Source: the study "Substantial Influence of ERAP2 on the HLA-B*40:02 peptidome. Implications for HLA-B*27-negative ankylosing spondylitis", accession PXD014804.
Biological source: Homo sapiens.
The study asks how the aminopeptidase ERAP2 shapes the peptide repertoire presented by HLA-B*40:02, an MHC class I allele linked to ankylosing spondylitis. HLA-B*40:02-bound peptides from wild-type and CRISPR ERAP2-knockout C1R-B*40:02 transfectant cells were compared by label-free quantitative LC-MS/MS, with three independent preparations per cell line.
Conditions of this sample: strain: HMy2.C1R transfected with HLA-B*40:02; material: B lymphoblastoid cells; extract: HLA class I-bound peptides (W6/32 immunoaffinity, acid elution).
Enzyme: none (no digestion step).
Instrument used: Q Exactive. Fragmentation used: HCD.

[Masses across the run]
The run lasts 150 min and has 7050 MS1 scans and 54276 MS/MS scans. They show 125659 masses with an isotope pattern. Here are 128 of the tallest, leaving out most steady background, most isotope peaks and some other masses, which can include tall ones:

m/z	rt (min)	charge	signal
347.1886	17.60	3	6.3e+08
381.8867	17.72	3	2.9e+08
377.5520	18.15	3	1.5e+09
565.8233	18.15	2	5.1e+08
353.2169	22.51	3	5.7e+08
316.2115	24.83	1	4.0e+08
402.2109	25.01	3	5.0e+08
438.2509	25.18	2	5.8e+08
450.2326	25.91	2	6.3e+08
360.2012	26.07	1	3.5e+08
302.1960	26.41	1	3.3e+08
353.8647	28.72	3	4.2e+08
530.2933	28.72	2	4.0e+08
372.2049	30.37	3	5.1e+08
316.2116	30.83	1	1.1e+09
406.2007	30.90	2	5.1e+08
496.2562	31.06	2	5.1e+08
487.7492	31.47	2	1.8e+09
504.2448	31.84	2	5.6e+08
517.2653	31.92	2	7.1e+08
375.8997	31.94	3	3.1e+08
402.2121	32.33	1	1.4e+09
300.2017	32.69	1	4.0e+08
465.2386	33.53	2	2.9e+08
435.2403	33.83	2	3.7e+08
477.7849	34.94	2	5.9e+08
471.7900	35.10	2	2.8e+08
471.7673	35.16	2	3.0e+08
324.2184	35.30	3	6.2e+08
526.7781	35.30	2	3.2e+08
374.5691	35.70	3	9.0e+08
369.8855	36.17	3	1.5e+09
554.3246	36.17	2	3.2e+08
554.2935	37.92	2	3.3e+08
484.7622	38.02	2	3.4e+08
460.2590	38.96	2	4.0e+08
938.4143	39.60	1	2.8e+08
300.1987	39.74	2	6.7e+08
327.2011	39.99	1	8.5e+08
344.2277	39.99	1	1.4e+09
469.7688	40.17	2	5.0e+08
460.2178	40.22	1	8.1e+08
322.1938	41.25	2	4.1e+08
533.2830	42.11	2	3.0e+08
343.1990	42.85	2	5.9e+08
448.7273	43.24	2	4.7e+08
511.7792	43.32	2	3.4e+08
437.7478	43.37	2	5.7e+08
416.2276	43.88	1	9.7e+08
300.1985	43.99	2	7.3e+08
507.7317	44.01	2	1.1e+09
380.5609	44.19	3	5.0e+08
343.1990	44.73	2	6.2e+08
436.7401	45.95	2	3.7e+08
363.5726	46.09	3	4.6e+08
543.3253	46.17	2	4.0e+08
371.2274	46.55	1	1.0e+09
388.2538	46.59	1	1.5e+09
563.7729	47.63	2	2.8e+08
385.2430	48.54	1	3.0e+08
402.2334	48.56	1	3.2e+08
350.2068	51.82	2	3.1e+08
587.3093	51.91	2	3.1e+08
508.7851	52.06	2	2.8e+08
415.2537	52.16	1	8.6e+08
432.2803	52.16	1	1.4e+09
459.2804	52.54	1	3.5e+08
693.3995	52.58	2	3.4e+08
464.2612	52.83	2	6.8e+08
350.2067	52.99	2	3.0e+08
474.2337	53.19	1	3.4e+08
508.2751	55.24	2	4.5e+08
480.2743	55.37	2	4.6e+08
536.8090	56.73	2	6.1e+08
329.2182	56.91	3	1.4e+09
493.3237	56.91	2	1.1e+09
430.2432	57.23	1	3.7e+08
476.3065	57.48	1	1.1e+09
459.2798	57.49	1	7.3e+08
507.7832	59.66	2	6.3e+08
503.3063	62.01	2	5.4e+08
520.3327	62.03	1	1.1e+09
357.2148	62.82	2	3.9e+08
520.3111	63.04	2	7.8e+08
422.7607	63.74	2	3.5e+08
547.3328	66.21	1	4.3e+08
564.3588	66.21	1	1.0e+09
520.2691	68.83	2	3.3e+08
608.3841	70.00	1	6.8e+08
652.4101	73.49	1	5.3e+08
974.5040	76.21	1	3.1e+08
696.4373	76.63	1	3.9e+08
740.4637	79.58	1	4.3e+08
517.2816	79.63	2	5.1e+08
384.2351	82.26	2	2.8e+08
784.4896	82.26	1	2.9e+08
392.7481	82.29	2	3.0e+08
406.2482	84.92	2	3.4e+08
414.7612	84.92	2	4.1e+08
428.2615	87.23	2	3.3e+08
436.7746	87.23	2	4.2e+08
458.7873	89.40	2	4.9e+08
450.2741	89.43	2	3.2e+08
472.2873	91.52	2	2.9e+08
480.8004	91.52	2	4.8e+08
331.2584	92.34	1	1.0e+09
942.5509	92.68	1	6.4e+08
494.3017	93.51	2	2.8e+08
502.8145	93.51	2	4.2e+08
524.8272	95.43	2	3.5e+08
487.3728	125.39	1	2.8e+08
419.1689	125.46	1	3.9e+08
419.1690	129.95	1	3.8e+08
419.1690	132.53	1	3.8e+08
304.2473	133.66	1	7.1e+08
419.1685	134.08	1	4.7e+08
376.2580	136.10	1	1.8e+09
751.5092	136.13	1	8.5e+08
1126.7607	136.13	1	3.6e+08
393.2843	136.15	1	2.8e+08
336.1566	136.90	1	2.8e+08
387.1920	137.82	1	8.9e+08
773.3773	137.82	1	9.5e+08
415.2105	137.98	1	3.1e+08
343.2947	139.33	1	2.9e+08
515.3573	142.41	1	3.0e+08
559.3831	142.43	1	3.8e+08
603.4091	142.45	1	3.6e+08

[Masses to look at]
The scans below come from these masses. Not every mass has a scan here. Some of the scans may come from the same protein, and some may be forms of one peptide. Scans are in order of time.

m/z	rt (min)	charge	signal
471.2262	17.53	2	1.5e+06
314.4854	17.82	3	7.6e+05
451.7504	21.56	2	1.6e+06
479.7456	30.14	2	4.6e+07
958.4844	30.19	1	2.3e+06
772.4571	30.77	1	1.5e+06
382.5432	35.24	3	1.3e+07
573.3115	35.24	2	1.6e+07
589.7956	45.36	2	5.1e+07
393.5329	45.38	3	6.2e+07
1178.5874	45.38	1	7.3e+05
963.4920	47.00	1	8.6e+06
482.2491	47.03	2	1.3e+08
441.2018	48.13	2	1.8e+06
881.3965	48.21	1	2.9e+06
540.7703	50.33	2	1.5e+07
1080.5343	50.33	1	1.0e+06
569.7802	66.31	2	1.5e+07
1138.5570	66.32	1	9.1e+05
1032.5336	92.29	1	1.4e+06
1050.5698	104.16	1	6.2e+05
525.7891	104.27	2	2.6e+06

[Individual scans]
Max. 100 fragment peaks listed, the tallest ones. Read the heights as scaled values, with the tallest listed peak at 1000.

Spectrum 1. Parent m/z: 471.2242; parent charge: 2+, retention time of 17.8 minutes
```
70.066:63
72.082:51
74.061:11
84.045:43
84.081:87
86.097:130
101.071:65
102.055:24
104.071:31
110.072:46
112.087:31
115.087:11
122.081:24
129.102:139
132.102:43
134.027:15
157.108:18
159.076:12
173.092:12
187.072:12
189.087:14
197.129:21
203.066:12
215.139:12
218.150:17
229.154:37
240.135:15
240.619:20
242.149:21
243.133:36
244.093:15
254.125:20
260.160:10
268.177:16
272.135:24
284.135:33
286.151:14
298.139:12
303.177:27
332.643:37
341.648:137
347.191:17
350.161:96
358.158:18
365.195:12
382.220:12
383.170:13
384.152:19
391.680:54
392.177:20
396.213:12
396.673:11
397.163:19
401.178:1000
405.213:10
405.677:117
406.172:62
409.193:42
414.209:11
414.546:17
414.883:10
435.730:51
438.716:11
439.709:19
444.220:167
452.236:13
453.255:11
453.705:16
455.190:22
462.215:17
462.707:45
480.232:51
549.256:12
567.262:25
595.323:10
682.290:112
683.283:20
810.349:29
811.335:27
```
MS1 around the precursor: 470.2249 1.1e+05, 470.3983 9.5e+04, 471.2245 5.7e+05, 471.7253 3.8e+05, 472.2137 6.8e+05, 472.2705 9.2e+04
Match: RDHASDQL 99%
Protein: C-terminal-binding protein 1 (CTBP1, Q13363)
Annotated peaks: 132.10 (y1 +L); 260.16 (y2 +Q); 462.22 (y4 +SD); 272.14 (b2 +RD); 409.19 (b3 +H); 480.23 (b4 +A); 240.62 (b4 2+); 567.26 (b5 +S); 284.14 (b5 2+); 682.29 (b6 +D); 341.65 (b6 2+); 810.35 (b7 +Q); 405.68 (b7 2+); 242.15 (y2-H2O); 243.13 (y2-NH3); 358.16 (y3-NH3); 254.13 (b2-H2O); 549.26 (b5-H2O); 332.64 (b6-H2O 2+); 396.67 (b7-H2O 2+); 397.16 (b7-NH3 2+); 452.24 (a4); 462.71 (prec-NH3 2+); 84.05 (immonium Q-NH3); 86.10 (immonium L/I); 101.07 (immonium Q); 110.07 (immonium H); 112.09 (immonium R-NH3)

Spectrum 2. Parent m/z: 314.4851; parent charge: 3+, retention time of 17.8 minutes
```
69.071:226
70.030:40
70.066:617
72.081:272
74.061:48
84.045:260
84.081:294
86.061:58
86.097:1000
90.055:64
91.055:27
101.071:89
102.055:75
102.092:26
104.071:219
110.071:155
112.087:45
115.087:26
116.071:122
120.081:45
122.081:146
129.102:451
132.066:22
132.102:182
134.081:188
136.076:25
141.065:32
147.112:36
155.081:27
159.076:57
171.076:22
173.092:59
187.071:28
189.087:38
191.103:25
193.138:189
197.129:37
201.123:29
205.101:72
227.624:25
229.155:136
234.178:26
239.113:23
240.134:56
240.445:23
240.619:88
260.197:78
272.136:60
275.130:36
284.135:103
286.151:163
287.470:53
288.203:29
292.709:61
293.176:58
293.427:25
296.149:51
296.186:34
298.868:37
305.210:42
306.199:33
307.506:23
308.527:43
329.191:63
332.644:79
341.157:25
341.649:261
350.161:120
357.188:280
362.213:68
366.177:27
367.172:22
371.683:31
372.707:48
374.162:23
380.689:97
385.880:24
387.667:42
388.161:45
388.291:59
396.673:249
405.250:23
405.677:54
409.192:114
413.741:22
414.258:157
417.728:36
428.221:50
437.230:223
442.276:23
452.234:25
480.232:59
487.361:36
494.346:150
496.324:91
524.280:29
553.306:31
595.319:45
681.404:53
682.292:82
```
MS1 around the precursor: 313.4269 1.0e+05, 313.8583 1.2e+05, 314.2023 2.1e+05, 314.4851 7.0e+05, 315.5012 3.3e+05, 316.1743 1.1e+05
Same neutral mass as scan 1, in a different charge state and at about the same time. Shared peaks include scan 1's b3, b4, b4 2+, b5 2+, b6, b6 2+, b7 2+ and y1.
Match: RDHASDQL 99%
Protein: C-terminal-binding protein 1 (CTBP1, Q13363)
Annotated peaks: 132.10 (y1 +L); 272.14 (b2 +RD); 409.19 (b3 +H); 205.10 (b3 2+); 480.23 (b4 +A); 240.62 (b4 2+); 284.14 (b5 2+ +S); 682.29 (b6 +D); 341.65 (b6 2+); 405.68 (b7 2+ +Q); 275.13 (b5-H2O 2+); 332.64 (b6-H2O 2+); 396.67 (b7-H2O 2+); 452.23 (a4); 84.05 (immonium Q-NH3); 86.10 (immonium L/I); 101.07 (immonium Q); 110.07 (immonium H); 112.09 (immonium R-NH3)

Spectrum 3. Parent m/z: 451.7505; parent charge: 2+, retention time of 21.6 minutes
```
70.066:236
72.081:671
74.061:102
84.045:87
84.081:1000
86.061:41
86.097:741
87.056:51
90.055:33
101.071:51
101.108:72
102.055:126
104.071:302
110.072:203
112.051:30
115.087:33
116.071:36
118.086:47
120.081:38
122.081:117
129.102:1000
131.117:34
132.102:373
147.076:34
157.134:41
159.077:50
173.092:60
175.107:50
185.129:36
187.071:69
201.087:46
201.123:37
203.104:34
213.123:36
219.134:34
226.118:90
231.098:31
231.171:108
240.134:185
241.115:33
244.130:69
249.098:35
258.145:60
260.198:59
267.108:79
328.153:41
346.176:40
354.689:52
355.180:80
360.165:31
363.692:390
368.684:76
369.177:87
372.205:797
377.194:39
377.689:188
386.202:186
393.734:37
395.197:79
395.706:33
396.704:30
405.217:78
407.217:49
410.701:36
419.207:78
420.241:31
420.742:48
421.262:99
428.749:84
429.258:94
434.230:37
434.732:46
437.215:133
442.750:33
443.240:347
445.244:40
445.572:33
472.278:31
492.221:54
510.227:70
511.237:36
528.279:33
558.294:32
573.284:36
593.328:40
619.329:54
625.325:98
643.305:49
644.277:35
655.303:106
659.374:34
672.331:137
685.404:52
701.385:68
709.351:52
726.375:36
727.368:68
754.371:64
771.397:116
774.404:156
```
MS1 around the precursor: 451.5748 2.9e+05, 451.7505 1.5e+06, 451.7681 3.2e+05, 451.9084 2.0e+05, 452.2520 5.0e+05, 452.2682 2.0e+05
Match: KDKEGNVL 95%
Protein: Centrosomal P4.1-associated protein (CPAP, Q9HC77)
Annotated peaks: 132.10 (y1 +L); 231.17 (y2 +V); 659.37 (y6); 774.40 (y7 +D); 244.13 (b2 +KD); 558.29 (b5 +KEG); 672.33 (b6 +N); 771.40 (b7 +V); 386.20 (b7 2+); 226.12 (b2-H2O); 655.30 (b6-NH3); 328.15 (b6-NH3 2+); 754.37 (b7-NH3); 377.19 (b7-H2O 2+); 377.69 (b7-NH3 2+); 101.11 (a1); 442.75 (prec-H2O 2+); 443.24 (prec-NH3 2+); 72.08 (immonium V); 84.05 (immonium E-H2O); 84.08 (immonium K-NH3); 86.10 (immonium L/I); 87.06 (immonium N); 102.06 (immonium E)

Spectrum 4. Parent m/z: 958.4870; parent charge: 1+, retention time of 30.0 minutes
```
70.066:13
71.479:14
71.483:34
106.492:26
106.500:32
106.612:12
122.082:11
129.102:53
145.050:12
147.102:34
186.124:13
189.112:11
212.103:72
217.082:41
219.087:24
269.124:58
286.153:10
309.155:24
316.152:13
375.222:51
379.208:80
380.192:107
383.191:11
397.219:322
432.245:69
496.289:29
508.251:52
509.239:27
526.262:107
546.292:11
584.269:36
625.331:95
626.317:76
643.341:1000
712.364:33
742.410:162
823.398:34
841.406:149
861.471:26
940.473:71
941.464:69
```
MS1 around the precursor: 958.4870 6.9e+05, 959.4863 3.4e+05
Match: SEVPNGKEV 99%
Protein: SWI/SNF-related matrix-associated actin-dependent regulator of chromatin subfamily A containing DEAD/H box 1 (SMARCAD1, Q9H4L7)
Annotated peaks: 375.22 (y3 +KEV); 432.25 (y4 +G); 546.29 (y5 +N); 643.34 (y6 +P); 742.41 (y7 +V); 217.08 (b2 +SE); 316.15 (b3 +V); 584.27 (b6 +PNG); 712.36 (b7 +K); 841.41 (b8 +E); 625.33 (y6-H2O); 626.32 (y6-NH3); 509.24 (b5-H2O); 823.40 (b8-H2O); 940.47 (prec-H2O); 941.46 (prec-NH3); 186.12 (internal GK); 212.10 (internal PN); 269.12 (internal PNG); 397.22 (internal PNGK); 526.26 (internal PNGKE); 70.07 (immonium P)

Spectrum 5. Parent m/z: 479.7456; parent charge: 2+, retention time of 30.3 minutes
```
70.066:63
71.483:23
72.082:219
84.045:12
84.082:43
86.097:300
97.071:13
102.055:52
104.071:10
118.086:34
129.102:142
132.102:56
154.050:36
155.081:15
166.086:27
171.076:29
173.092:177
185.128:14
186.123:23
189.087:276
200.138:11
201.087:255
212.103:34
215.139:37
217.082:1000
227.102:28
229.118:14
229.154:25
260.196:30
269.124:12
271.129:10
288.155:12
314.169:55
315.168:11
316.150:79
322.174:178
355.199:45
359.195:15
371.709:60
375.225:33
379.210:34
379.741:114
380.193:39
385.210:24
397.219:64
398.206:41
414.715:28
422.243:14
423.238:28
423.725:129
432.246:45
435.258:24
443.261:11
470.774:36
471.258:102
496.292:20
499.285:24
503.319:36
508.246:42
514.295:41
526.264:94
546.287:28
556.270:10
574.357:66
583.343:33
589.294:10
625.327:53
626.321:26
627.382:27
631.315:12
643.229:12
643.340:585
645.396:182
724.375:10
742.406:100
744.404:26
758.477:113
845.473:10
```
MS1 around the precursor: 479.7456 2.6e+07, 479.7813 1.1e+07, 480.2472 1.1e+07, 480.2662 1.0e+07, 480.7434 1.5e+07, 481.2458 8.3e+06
The same neutral mass as scan 4, at another charge and at about the same time. Recurring here: scan 4's b2, b3, y3, y4, y5, y6 and y7.
Match: SEVPNGKEV 99%
Protein: SWI/SNF-related matrix-associated actin-dependent regulator of chromatin subfamily A containing DEAD/H box 1 (SMARCAD1, Q9H4L7)
Annotated peaks: 118.09 (y1 +V); 375.23 (y3 +KE); 432.25 (y4 +G); 546.29 (y5 +N); 643.34 (y6 +P); 322.17 (y6 2+); 742.41 (y7 +V); 371.71 (y7 2+); 217.08 (b2 +SE); 316.15 (b3 +V); 229.12 (y2-H2O); 625.33 (y6-H2O); 626.32 (y6-NH3); 189.09 (a2); 288.16 (a3); 186.12 (internal GK); 212.10 (internal PN); 269.12 (internal PNG); 315.17 (internal GKE); 397.22 (internal PNGK); 526.26 (internal PNGKE); 70.07 (immonium P); 72.08 (immonium V); 84.05 (immonium E-H2O); 84.08 (immonium K-NH3); 102.06 (immonium E)
Looks chimeric with: AEIAAKDKL (2+, m/z 479.78): 132.10 (y1); 201.09 (b2); 260.20 (y2); 314.17 (b3); 385.21 (b4); 503.32 (y4); 574.36 (y5); 645.40 (y6); 758.48 (y7)

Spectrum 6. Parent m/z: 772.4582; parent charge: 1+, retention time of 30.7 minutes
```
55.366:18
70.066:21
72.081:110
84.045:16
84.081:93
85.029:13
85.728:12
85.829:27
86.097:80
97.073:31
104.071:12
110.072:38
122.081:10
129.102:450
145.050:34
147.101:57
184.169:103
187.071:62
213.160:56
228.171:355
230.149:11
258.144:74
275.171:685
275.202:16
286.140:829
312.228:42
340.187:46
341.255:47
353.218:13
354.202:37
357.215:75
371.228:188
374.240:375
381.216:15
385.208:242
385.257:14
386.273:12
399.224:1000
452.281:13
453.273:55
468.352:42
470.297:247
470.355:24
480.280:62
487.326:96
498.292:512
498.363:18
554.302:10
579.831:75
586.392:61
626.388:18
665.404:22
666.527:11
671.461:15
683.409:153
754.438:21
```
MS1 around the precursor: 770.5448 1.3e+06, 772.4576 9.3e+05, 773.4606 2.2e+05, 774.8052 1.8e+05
Match: GEVIVKGA 95%
Protein: Zinc finger protein 281 (ZNF281, Q9Y2X9)
Annotated peaks: 275.17 (y3 +KGA); 374.24 (y4 +V); 487.33 (y5 +I); 586.39 (y6 +V); 187.07 (b2 +GE); 286.14 (b3 +V); 399.22 (b4 +I); 498.29 (b5 +V); 626.39 (b6 +K); 683.41 (b7 +G); 357.22 (y4-NH3); 470.30 (y5-NH3); 381.22 (b4-H2O); 480.28 (b5-H2O); 665.40 (b7-H2O); 258.14 (a3); 371.23 (a4); 754.44 (prec-H2O); 213.16 (internal VI); 228.17 (internal VK); 312.23 (internal VIV); 341.26 (internal IVK); 72.08 (immonium V); 84.05 (immonium E-H2O); 84.08 (immonium K-NH3); 86.10 (immonium L/I)

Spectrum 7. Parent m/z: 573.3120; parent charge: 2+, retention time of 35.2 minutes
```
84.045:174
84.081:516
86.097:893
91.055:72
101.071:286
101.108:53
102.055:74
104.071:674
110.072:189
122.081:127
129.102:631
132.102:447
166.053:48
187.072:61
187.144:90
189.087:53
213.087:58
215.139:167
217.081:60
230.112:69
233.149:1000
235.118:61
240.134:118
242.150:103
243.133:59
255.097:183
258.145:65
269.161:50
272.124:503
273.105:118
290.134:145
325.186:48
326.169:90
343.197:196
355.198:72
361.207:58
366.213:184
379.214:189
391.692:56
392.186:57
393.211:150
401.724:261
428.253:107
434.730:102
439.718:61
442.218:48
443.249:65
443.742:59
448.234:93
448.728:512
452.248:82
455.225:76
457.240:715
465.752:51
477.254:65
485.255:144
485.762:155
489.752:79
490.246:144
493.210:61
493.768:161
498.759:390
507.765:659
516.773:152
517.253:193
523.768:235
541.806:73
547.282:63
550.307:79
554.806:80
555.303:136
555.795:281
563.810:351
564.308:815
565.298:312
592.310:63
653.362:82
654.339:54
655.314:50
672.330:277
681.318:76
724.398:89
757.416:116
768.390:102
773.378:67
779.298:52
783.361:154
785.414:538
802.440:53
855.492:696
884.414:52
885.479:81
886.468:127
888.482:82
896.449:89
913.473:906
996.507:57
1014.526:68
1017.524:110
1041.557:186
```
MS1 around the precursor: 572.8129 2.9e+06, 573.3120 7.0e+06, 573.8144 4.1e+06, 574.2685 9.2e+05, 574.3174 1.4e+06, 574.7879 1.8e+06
Match: KEREEIQTL 99%
Protein: Centrosomal P4.1-associated protein (CPAP, Q9HC77)
Annotated peaks: 132.10 (y1 +L); 233.15 (y2 +T); 361.21 (y3 +Q); 888.48 (y7); 1017.52 (y8 +E); 258.15 (b2 +KE); 672.33 (b5 +REE); 785.41 (b6 +I); 393.21 (b6 2+); 913.47 (b7 +Q); 457.24 (b7 2+); 1014.53 (b8 +T); 507.77 (b8 2+); 215.14 (y2-H2O); 343.20 (y3-H2O); 240.13 (b2-H2O); 768.39 (b6-NH3); 896.45 (b7-NH3); 448.23 (b7-H2O 2+); 448.73 (b7-NH3 2+); 996.51 (b8-H2O); 498.76 (b8-H2O 2+); 101.11 (a1); 757.42 (a6); 885.48 (a7); 564.31 (prec-H2O 2+); 230.11 (internal QT); 242.15 (internal IQ); 243.13 (internal EI); 84.05 (immonium E-H2O); 84.08 (immonium K-NH3); 86.10 (immonium L/I); 101.07 (immonium Q); 102.06 (immonium E)

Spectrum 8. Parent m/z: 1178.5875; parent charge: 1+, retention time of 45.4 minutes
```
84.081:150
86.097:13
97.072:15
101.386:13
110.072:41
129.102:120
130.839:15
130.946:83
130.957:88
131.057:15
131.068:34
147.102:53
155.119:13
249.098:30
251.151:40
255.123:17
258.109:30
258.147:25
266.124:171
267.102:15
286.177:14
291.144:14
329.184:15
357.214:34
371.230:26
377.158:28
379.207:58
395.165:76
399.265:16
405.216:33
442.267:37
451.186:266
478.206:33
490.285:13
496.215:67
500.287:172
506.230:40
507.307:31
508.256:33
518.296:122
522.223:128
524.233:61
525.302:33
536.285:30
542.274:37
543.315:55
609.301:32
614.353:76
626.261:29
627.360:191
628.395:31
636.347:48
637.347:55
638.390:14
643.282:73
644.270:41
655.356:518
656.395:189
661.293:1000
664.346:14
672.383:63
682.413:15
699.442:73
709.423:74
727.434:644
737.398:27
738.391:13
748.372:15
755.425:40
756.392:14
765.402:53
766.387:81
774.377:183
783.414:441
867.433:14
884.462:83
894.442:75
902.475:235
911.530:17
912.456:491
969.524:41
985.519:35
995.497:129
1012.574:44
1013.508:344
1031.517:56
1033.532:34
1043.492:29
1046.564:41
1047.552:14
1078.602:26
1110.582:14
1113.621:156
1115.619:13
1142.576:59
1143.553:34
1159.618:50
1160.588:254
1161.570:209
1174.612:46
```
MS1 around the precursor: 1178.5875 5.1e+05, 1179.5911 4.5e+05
Match: FEKIHQETF 99%
Protein: Splicing factor 3B subunit 3 (SF3B3, Q15393)
Annotated peaks: 524.23 (y4); 661.29 (y5 +H); 774.38 (y6 +I); 902.48 (y7 +K); 1031.52 (y8 +E); 405.22 (b3 +FEK); 518.30 (b4 +I); 655.36 (b5 +H); 783.41 (b6 +Q); 912.46 (b7 +E); 1013.51 (b8 +T); 506.23 (y4-H2O); 643.28 (y5-H2O); 644.27 (y5-NH3); 884.46 (y7-H2O); 500.29 (b4-H2O); 637.35 (b5-H2O); 765.40 (b6-H2O); 766.39 (b6-NH3); 894.44 (b7-H2O); 995.50 (b8-H2O); 627.36 (a5); 1161.57 (prec-NH3); 251.15 (internal IH); 258.11 (internal QE); 258.15 (internal EK); 266.12 (internal HQ); 371.23 (internal EKI); 377.16 (internal HQE-H2O); 379.21 (internal IHQ); 395.17 (internal HQE); 496.22 (internal HQET); 507.31 (internal KIHQ); 84.08 (immonium K-NH3); 86.10 (immonium L/I); 110.07 (immonium H)

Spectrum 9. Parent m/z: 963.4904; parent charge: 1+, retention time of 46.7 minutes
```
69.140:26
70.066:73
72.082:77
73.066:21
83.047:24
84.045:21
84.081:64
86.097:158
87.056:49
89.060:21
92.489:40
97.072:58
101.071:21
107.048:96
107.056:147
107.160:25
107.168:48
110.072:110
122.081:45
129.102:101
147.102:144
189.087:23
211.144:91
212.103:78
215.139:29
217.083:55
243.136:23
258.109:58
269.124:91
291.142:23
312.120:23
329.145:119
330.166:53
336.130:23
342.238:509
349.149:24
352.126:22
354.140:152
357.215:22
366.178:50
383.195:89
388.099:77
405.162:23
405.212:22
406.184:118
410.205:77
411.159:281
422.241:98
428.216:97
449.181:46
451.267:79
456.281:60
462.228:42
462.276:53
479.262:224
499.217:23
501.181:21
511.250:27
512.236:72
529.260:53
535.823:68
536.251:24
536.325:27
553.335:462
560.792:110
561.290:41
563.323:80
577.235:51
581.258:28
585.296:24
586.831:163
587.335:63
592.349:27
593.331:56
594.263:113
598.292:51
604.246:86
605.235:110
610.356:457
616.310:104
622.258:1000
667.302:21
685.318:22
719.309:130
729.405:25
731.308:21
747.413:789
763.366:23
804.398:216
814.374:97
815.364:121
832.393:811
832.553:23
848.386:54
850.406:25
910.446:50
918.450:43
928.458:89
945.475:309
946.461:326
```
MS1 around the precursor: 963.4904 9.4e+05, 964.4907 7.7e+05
Match: SEHGPNPIL 99%
Protein: Histone deacetylase 7 (HDAC7, Q8WUI4)
Annotated peaks: 342.24 (y3 +PIL); 456.28 (y4 +N); 553.34 (y5 +P); 610.36 (y6 +G); 747.41 (y7 +H); 217.08 (b2 +SE); 354.14 (b3 +H); 411.16 (b4 +G); 622.26 (b6 +PN); 719.31 (b7 +P); 832.39 (b8 +I); 593.33 (y6-NH3); 604.25 (b6-H2O); 605.24 (b6-NH3); 815.36 (b8-NH3); 189.09 (a2); 594.26 (a6); 804.40 (a8); 945.48 (prec-H2O); 946.46 (prec-NH3); 211.14 (internal PI); 212.10 (internal PN); 269.12 (internal GPN); 366.18 (internal GPNP); 406.18 (internal HGPN); 422.24 (internal PNPI); 70.07 (immonium P); 84.05 (immonium E-H2O); 86.10 (immonium L/I); 87.06 (immonium N); 110.07 (immonium H)

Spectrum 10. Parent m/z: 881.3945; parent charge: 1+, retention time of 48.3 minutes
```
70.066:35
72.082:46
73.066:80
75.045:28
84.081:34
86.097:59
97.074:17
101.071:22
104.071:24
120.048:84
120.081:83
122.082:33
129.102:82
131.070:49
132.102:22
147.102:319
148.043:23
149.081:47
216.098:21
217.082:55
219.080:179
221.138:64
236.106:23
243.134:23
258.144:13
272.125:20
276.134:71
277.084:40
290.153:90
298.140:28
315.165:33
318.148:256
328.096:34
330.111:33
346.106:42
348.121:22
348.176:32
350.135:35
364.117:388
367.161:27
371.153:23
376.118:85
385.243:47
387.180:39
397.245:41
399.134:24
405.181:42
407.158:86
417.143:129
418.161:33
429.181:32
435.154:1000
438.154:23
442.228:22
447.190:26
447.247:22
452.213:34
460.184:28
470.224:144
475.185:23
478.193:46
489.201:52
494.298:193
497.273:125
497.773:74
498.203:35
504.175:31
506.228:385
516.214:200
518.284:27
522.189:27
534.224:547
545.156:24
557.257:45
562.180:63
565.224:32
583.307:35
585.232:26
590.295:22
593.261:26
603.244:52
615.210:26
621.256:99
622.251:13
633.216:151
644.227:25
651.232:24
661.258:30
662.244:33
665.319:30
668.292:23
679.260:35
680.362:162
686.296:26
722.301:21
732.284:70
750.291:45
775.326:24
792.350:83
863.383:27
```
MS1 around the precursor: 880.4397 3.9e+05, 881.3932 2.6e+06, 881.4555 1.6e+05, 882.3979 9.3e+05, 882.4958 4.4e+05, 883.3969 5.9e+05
Match: SEM[Oxidation]AVSEL 99%
Protein: Splicing factor 3B subunit 3 (SF3B3, Q15393)
Annotated peaks: 132.10 (y1 +L); 348.18 (y3 +SE); 447.25 (y4 +V); 518.28 (y5 +A); 665.32 (y6 +M[Oxidation]); 217.08 (b2 +SE); 364.12 (b3 +M[Oxidation]); 435.15 (b4 +A); 534.22 (b5 +V); 621.26 (b6 +S); 750.29 (b7 +E); 243.13 (y2-H2O); 371.15 (b4-CH4SO); 417.14 (b4-H2O); 470.22 (b5-CH4SO); 516.21 (b5-H2O); 557.26 (b6-CH4SO); 603.24 (b6-H2O); 686.30 (b7-CH4SO); 732.28 (b7-H2O); 407.16 (a4); 506.23 (a5); 593.26 (a6); 722.30 (a7); 863.38 (prec-H2O); 258.14 (internal AVS); 318.15 (internal M[Oxidation]AV); 330.11 (internal EM[Oxidation]A-H2O); 348.12 (internal EM[Oxidation]A); 405.18 (internal M[Oxidation]AVS); 447.19 (internal EM[Oxidation]AV); 72.08 (immonium V); 86.10 (immonium L/I)

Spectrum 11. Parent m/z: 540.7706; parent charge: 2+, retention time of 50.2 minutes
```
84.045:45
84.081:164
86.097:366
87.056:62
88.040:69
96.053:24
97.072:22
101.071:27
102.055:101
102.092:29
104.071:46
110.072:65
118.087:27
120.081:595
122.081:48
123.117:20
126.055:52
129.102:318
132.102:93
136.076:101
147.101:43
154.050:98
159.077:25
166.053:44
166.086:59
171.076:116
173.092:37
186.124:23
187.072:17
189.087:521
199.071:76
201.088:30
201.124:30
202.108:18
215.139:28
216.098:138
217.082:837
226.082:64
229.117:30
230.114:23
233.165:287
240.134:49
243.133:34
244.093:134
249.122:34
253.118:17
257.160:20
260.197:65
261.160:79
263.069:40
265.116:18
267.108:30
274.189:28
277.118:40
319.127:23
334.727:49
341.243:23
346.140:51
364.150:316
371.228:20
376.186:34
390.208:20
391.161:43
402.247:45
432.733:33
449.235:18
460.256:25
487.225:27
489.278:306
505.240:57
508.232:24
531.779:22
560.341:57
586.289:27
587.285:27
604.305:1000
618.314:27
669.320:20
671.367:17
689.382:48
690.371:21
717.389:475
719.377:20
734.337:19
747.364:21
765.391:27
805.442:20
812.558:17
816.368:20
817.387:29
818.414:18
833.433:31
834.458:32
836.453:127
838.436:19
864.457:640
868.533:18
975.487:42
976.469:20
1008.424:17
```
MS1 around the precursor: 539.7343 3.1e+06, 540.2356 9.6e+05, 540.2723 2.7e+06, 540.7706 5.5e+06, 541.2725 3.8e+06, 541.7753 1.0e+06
Match: SEFIDSQRV 99%
Protein: Pre-mRNA-processing-splicing factor 8 (PRPF8, Q6P2Q9)
Annotated peaks: 118.09 (y1 +V); 274.19 (y2 +R); 402.25 (y3 +Q); 489.28 (y4 +S); 604.31 (y5 +D); 717.39 (y6 +I); 864.46 (y7 +F); 432.73 (y7 2+); 217.08 (b2 +SE); 364.15 (b3 +F); 257.16 (y2-NH3); 586.29 (y5-H2O); 975.49 (y8-H2O); 976.47 (y8-NH3); 199.07 (b2-H2O); 346.14 (b3-H2O); 189.09 (a2); 201.12 (internal ID-CO); 216.10 (internal SQ); 229.12 (internal ID); 233.17 (internal FI-CO); 249.12 (internal EF-CO); 261.16 (internal FI); 277.12 (internal EF); 376.19 (internal FID); 487.23 (internal DSQR); 84.05 (immonium E-H2O); 86.10 (immonium L/I); 88.04 (immonium D); 101.07 (immonium Q); 102.06 (immonium E); 120.08 (immonium F)
Looks chimeric with: NEFEATQKL (2+, m/z 540.27): 132.10 (y1); 244.09 (b2); 260.20 (y2); 391.16 (b3); 560.34 (y5); 689.38 (y6); 836.45 (y7)

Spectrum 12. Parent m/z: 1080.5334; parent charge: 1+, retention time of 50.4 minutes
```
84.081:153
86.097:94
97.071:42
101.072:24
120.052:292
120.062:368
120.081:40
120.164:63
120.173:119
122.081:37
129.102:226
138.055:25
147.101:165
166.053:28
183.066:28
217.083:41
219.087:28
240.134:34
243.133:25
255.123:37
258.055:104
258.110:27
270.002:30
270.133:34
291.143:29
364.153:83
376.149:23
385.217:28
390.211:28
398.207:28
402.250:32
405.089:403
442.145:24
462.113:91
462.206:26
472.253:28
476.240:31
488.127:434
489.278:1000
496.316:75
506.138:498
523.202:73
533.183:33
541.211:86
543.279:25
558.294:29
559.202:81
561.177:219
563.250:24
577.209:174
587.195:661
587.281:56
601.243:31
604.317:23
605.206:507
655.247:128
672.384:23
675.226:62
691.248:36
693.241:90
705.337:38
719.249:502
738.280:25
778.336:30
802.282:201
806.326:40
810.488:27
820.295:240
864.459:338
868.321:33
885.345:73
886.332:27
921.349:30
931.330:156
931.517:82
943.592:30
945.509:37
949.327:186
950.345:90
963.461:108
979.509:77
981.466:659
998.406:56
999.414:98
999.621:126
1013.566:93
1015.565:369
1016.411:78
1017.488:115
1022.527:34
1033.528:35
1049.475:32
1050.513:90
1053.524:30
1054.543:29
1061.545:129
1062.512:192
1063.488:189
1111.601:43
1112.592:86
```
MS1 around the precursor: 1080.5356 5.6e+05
Same neutral mass as scan 11, at another charge and at about the same time. The peaks in common include that scan's b2, b3, y3, y4, y5 and y7.
Match: SEFIDSQRV 98%
Protein: Pre-mRNA-processing-splicing factor 8 (PRPF8, Q6P2Q9)
Annotated peaks: 402.25 (y3 +QRV); 489.28 (y4 +S); 604.32 (y5 +D); 864.46 (y7 +FI); 217.08 (b2 +SE); 364.15 (b3 +F); 963.46 (b8); 472.25 (y4-NH3); 587.28 (y5-NH3); 1062.51 (prec-H2O); 86.10 (immonium L/I); 101.07 (immonium Q); 120.08 (immonium F)

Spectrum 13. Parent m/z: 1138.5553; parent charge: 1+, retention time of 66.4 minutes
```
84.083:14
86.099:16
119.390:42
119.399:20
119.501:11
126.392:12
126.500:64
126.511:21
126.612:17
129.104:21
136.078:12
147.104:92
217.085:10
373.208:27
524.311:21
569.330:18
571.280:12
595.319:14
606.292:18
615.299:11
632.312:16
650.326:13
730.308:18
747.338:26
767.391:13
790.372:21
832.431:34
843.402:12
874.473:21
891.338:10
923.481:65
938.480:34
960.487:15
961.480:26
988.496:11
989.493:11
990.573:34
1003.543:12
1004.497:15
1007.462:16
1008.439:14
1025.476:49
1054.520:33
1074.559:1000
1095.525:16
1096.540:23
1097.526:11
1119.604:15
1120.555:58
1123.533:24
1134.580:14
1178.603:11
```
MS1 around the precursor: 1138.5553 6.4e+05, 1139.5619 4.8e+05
Match: AEFQRDIM[Oxidation]L 90%
Protein: Bromodomain-containing protein 8 (BRD8, Q9H0E9)
Annotated peaks: 938.48 (y7); 632.31 (b5); 747.34 (b6 +D); 1007.46 (b8 +IM[Oxidation]); 874.47 (y7-CH4SO); 615.30 (b5-NH3); 730.31 (b6-NH3); 843.40 (b7-NH3); 1074.56 (prec-CH4SO); 1120.56 (prec-H2O); 86.10 (immonium L/I)

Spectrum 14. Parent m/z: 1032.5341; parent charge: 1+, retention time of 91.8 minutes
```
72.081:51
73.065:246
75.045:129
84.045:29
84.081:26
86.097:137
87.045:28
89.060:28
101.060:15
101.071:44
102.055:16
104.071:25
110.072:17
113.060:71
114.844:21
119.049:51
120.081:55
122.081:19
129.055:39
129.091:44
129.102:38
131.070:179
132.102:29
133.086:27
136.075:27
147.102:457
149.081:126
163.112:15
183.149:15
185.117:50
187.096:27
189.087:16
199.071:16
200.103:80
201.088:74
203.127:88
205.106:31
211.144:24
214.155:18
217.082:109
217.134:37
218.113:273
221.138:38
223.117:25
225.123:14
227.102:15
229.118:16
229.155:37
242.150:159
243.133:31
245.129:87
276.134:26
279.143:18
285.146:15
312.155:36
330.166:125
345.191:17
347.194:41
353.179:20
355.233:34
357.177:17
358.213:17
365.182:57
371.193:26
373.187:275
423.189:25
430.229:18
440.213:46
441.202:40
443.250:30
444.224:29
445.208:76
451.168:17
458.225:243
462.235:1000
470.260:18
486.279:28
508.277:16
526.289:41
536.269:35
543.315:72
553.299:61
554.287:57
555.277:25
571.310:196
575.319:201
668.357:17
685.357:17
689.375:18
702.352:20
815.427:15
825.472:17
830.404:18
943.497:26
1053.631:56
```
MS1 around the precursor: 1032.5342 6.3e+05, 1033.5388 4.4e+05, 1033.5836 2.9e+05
Match: SELQLPFQA 99%
Protein: Pre-mRNA-processing-splicing factor 8 (PRPF8, Q6P2Q9)
Annotated peaks: 218.11 (y2 +QA); 365.18 (y3 +F); 462.24 (y4 +P); 575.32 (y5 +L); 217.08 (b2 +SE); 330.17 (b3 +L); 458.23 (b4 +Q); 571.31 (b5 +L); 668.36 (b6 +P); 815.43 (b7 +F); 943.50 (b8 +Q); 200.10 (y2-H2O); 444.22 (y4-H2O); 445.21 (y4-NH3); 440.21 (b4-H2O); 441.20 (b4-NH3); 553.30 (b5-H2O); 554.29 (b5-NH3); 189.09 (a2); 430.23 (a4); 543.32 (a5); 183.15 (internal LP-CO); 211.14 (internal LP); 214.16 (internal LQ-CO); 217.13 (internal PF-CO); 225.12 (internal EL-H2O); 242.15 (internal LQ); 243.13 (internal EL); 245.13 (internal PF); 276.13 (internal FQ); 353.18 (internal ELQ-H2O); 355.23 (internal LQL); 358.21 (internal LPF); 371.19 (internal ELQ); 373.19 (internal PFQ); 84.05 (immonium E-H2O); 86.10 (immonium L/I); 101.07 (immonium Q); 102.06 (immonium E); 120.08 (immonium F)

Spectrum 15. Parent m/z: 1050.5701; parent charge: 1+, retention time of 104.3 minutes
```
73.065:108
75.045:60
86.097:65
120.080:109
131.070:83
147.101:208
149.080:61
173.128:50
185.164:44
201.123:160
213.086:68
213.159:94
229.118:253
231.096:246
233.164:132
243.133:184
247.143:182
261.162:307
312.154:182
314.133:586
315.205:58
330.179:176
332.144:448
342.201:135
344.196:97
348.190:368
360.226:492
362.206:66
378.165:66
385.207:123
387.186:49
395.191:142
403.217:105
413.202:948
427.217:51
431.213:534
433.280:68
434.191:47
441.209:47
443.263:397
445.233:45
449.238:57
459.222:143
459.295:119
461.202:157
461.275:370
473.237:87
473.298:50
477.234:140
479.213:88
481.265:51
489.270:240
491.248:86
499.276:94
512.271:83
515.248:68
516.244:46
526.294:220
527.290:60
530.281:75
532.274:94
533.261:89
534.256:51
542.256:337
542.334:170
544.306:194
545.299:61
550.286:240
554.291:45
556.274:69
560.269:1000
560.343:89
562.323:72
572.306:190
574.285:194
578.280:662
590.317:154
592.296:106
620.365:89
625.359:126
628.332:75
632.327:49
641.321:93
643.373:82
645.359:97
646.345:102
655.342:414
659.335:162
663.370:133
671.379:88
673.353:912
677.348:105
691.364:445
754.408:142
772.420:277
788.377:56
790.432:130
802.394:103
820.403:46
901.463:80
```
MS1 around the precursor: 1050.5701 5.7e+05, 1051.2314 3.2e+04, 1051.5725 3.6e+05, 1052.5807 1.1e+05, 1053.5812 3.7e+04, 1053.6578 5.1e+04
Match: TETVFIVEI 99%
Protein: Translocon-associated protein subunit delta (SSR4, P51571)
Annotated peaks: 473.30 (y4); 620.37 (y5 +F); 231.10 (b2 +TE); 332.14 (b3 +T); 431.21 (b4 +V); 578.28 (b5 +F); 691.36 (b6 +I); 790.43 (b7 +V); 243.13 (y2-H2O); 342.20 (y3-H2O); 413.20 (b4-H2O); 560.27 (b5-H2O); 673.35 (b6-H2O); 772.42 (b7-H2O); 901.46 (b8-H2O); 403.22 (a4); 550.29 (a5); 663.37 (a6); 330.18 (internal TVF-H2O); 348.19 (internal TVF); 360.23 (internal VFI); 459.30 (internal VFIV); 461.28 (internal TVFI); 477.23 (internal ETVF); 489.27 (internal FIVE); 86.10 (immonium L/I); 120.08 (immonium F)

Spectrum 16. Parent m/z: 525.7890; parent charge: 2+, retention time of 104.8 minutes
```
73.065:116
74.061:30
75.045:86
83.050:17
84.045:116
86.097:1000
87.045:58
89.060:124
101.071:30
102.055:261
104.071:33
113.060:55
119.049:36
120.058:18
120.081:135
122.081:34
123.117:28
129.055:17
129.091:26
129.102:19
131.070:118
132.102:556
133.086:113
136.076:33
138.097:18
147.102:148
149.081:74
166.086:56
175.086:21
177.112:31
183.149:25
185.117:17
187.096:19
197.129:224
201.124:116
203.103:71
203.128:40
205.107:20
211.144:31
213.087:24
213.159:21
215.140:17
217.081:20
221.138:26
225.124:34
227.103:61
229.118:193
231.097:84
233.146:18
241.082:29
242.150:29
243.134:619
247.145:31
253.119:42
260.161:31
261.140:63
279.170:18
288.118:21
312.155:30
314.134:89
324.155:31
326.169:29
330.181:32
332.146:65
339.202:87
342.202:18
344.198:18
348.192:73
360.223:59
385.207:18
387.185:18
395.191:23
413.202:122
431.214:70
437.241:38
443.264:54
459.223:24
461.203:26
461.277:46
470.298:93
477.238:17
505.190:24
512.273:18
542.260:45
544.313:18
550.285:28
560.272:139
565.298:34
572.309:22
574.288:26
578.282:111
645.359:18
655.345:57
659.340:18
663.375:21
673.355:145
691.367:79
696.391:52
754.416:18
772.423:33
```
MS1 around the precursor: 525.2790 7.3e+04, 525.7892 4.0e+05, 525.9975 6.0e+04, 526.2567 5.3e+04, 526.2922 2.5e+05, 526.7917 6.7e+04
The same neutral mass as scan 15, at another charge. Shared peaks include that scan's b2, b3, b4, b5 and b6.
Match: TETVFIVEI 99%
Protein: Translocon-associated protein subunit delta (SSR4, P51571)
Annotated peaks: 132.10 (y1 +I); 231.10 (b2 +TE); 332.15 (b3 +T); 431.21 (b4 +V); 578.28 (b5 +F); 691.37 (b6 +I); 243.13 (y2-H2O); 342.20 (y3-H2O); 213.09 (b2-H2O); 314.13 (b3-H2O); 413.20 (b4-H2O); 560.27 (b5-H2O); 673.36 (b6-H2O); 772.42 (b7-H2O); 74.06 (a1); 203.10 (a2); 550.29 (a5); 663.38 (a6); 201.12 (internal TV); 213.16 (internal IV); 229.12 (internal VE); 247.15 (internal VF); 330.18 (internal TVF-H2O); 348.19 (internal TVF); 461.28 (internal TVFI); 477.24 (internal ETVF); 84.05 (immonium E-H2O); 86.10 (immonium L/I); 102.06 (immonium E); 120.08 (immonium F)

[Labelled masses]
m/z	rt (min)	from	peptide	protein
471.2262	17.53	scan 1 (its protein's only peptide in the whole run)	RDHASDQL	CTBP1 (rests on one peptide)
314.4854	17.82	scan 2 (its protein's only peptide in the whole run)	RDHASDQL	CTBP1 (rests on one peptide)
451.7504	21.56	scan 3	KDKEGNVL	CPAP
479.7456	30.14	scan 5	SEVPNGKEV	SMARCAD1
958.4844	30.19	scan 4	SEVPNGKEV	SMARCAD1
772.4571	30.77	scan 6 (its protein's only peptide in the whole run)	GEVIVKGA	ZNF281 (rests on one peptide)
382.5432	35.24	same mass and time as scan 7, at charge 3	KEREEIQTL	CPAP
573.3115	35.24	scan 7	KEREEIQTL	CPAP
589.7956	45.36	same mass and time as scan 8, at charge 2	FEKIHQETF	SF3B3
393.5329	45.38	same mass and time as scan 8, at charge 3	FEKIHQETF	SF3B3
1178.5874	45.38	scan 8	FEKIHQETF	SF3B3
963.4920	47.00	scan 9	SEHGPNPIL	HDAC7
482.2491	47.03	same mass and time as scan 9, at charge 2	SEHGPNPIL	HDAC7
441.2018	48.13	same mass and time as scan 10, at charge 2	SEM[Oxidation]AVSEL	SF3B3
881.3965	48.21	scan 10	SEM[Oxidation]AVSEL	SF3B3
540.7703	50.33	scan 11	SEFIDSQRV	PRPF8
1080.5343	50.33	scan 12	SEFIDSQRV	PRPF8
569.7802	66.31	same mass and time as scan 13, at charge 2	AEFQRDIM[Oxidation]L	BRD8
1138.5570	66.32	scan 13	AEFQRDIM[Oxidation]L	BRD8
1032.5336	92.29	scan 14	SELQLPFQA	PRPF8
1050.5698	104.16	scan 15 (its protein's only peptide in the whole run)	TETVFIVEI	SSR4 (rests on one peptide)
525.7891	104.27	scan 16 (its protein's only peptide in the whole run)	TETVFIVEI	SSR4 (rests on one peptide)

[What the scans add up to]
- Scans 3 and 7: 2 peptides of Centrosomal P4.1-associated protein (CPAP, Q9HC77). These scans cover residues 991-999 and 1326-1333 of its 1338 residues.
- Scans 8 and 10: 2 peptides of Splicing factor 3B subunit 3 (SF3B3, Q15393). These scans cover residues 99-107 and 445-452 of its 1217 residues.
- Scans 11, 12 and 14: 2 peptides of Pre-mRNA-processing-splicing factor 8 (PRPF8, Q6P2Q9). These scans cover residues 1377-1385 and 1887-1895 of its 2335 residues.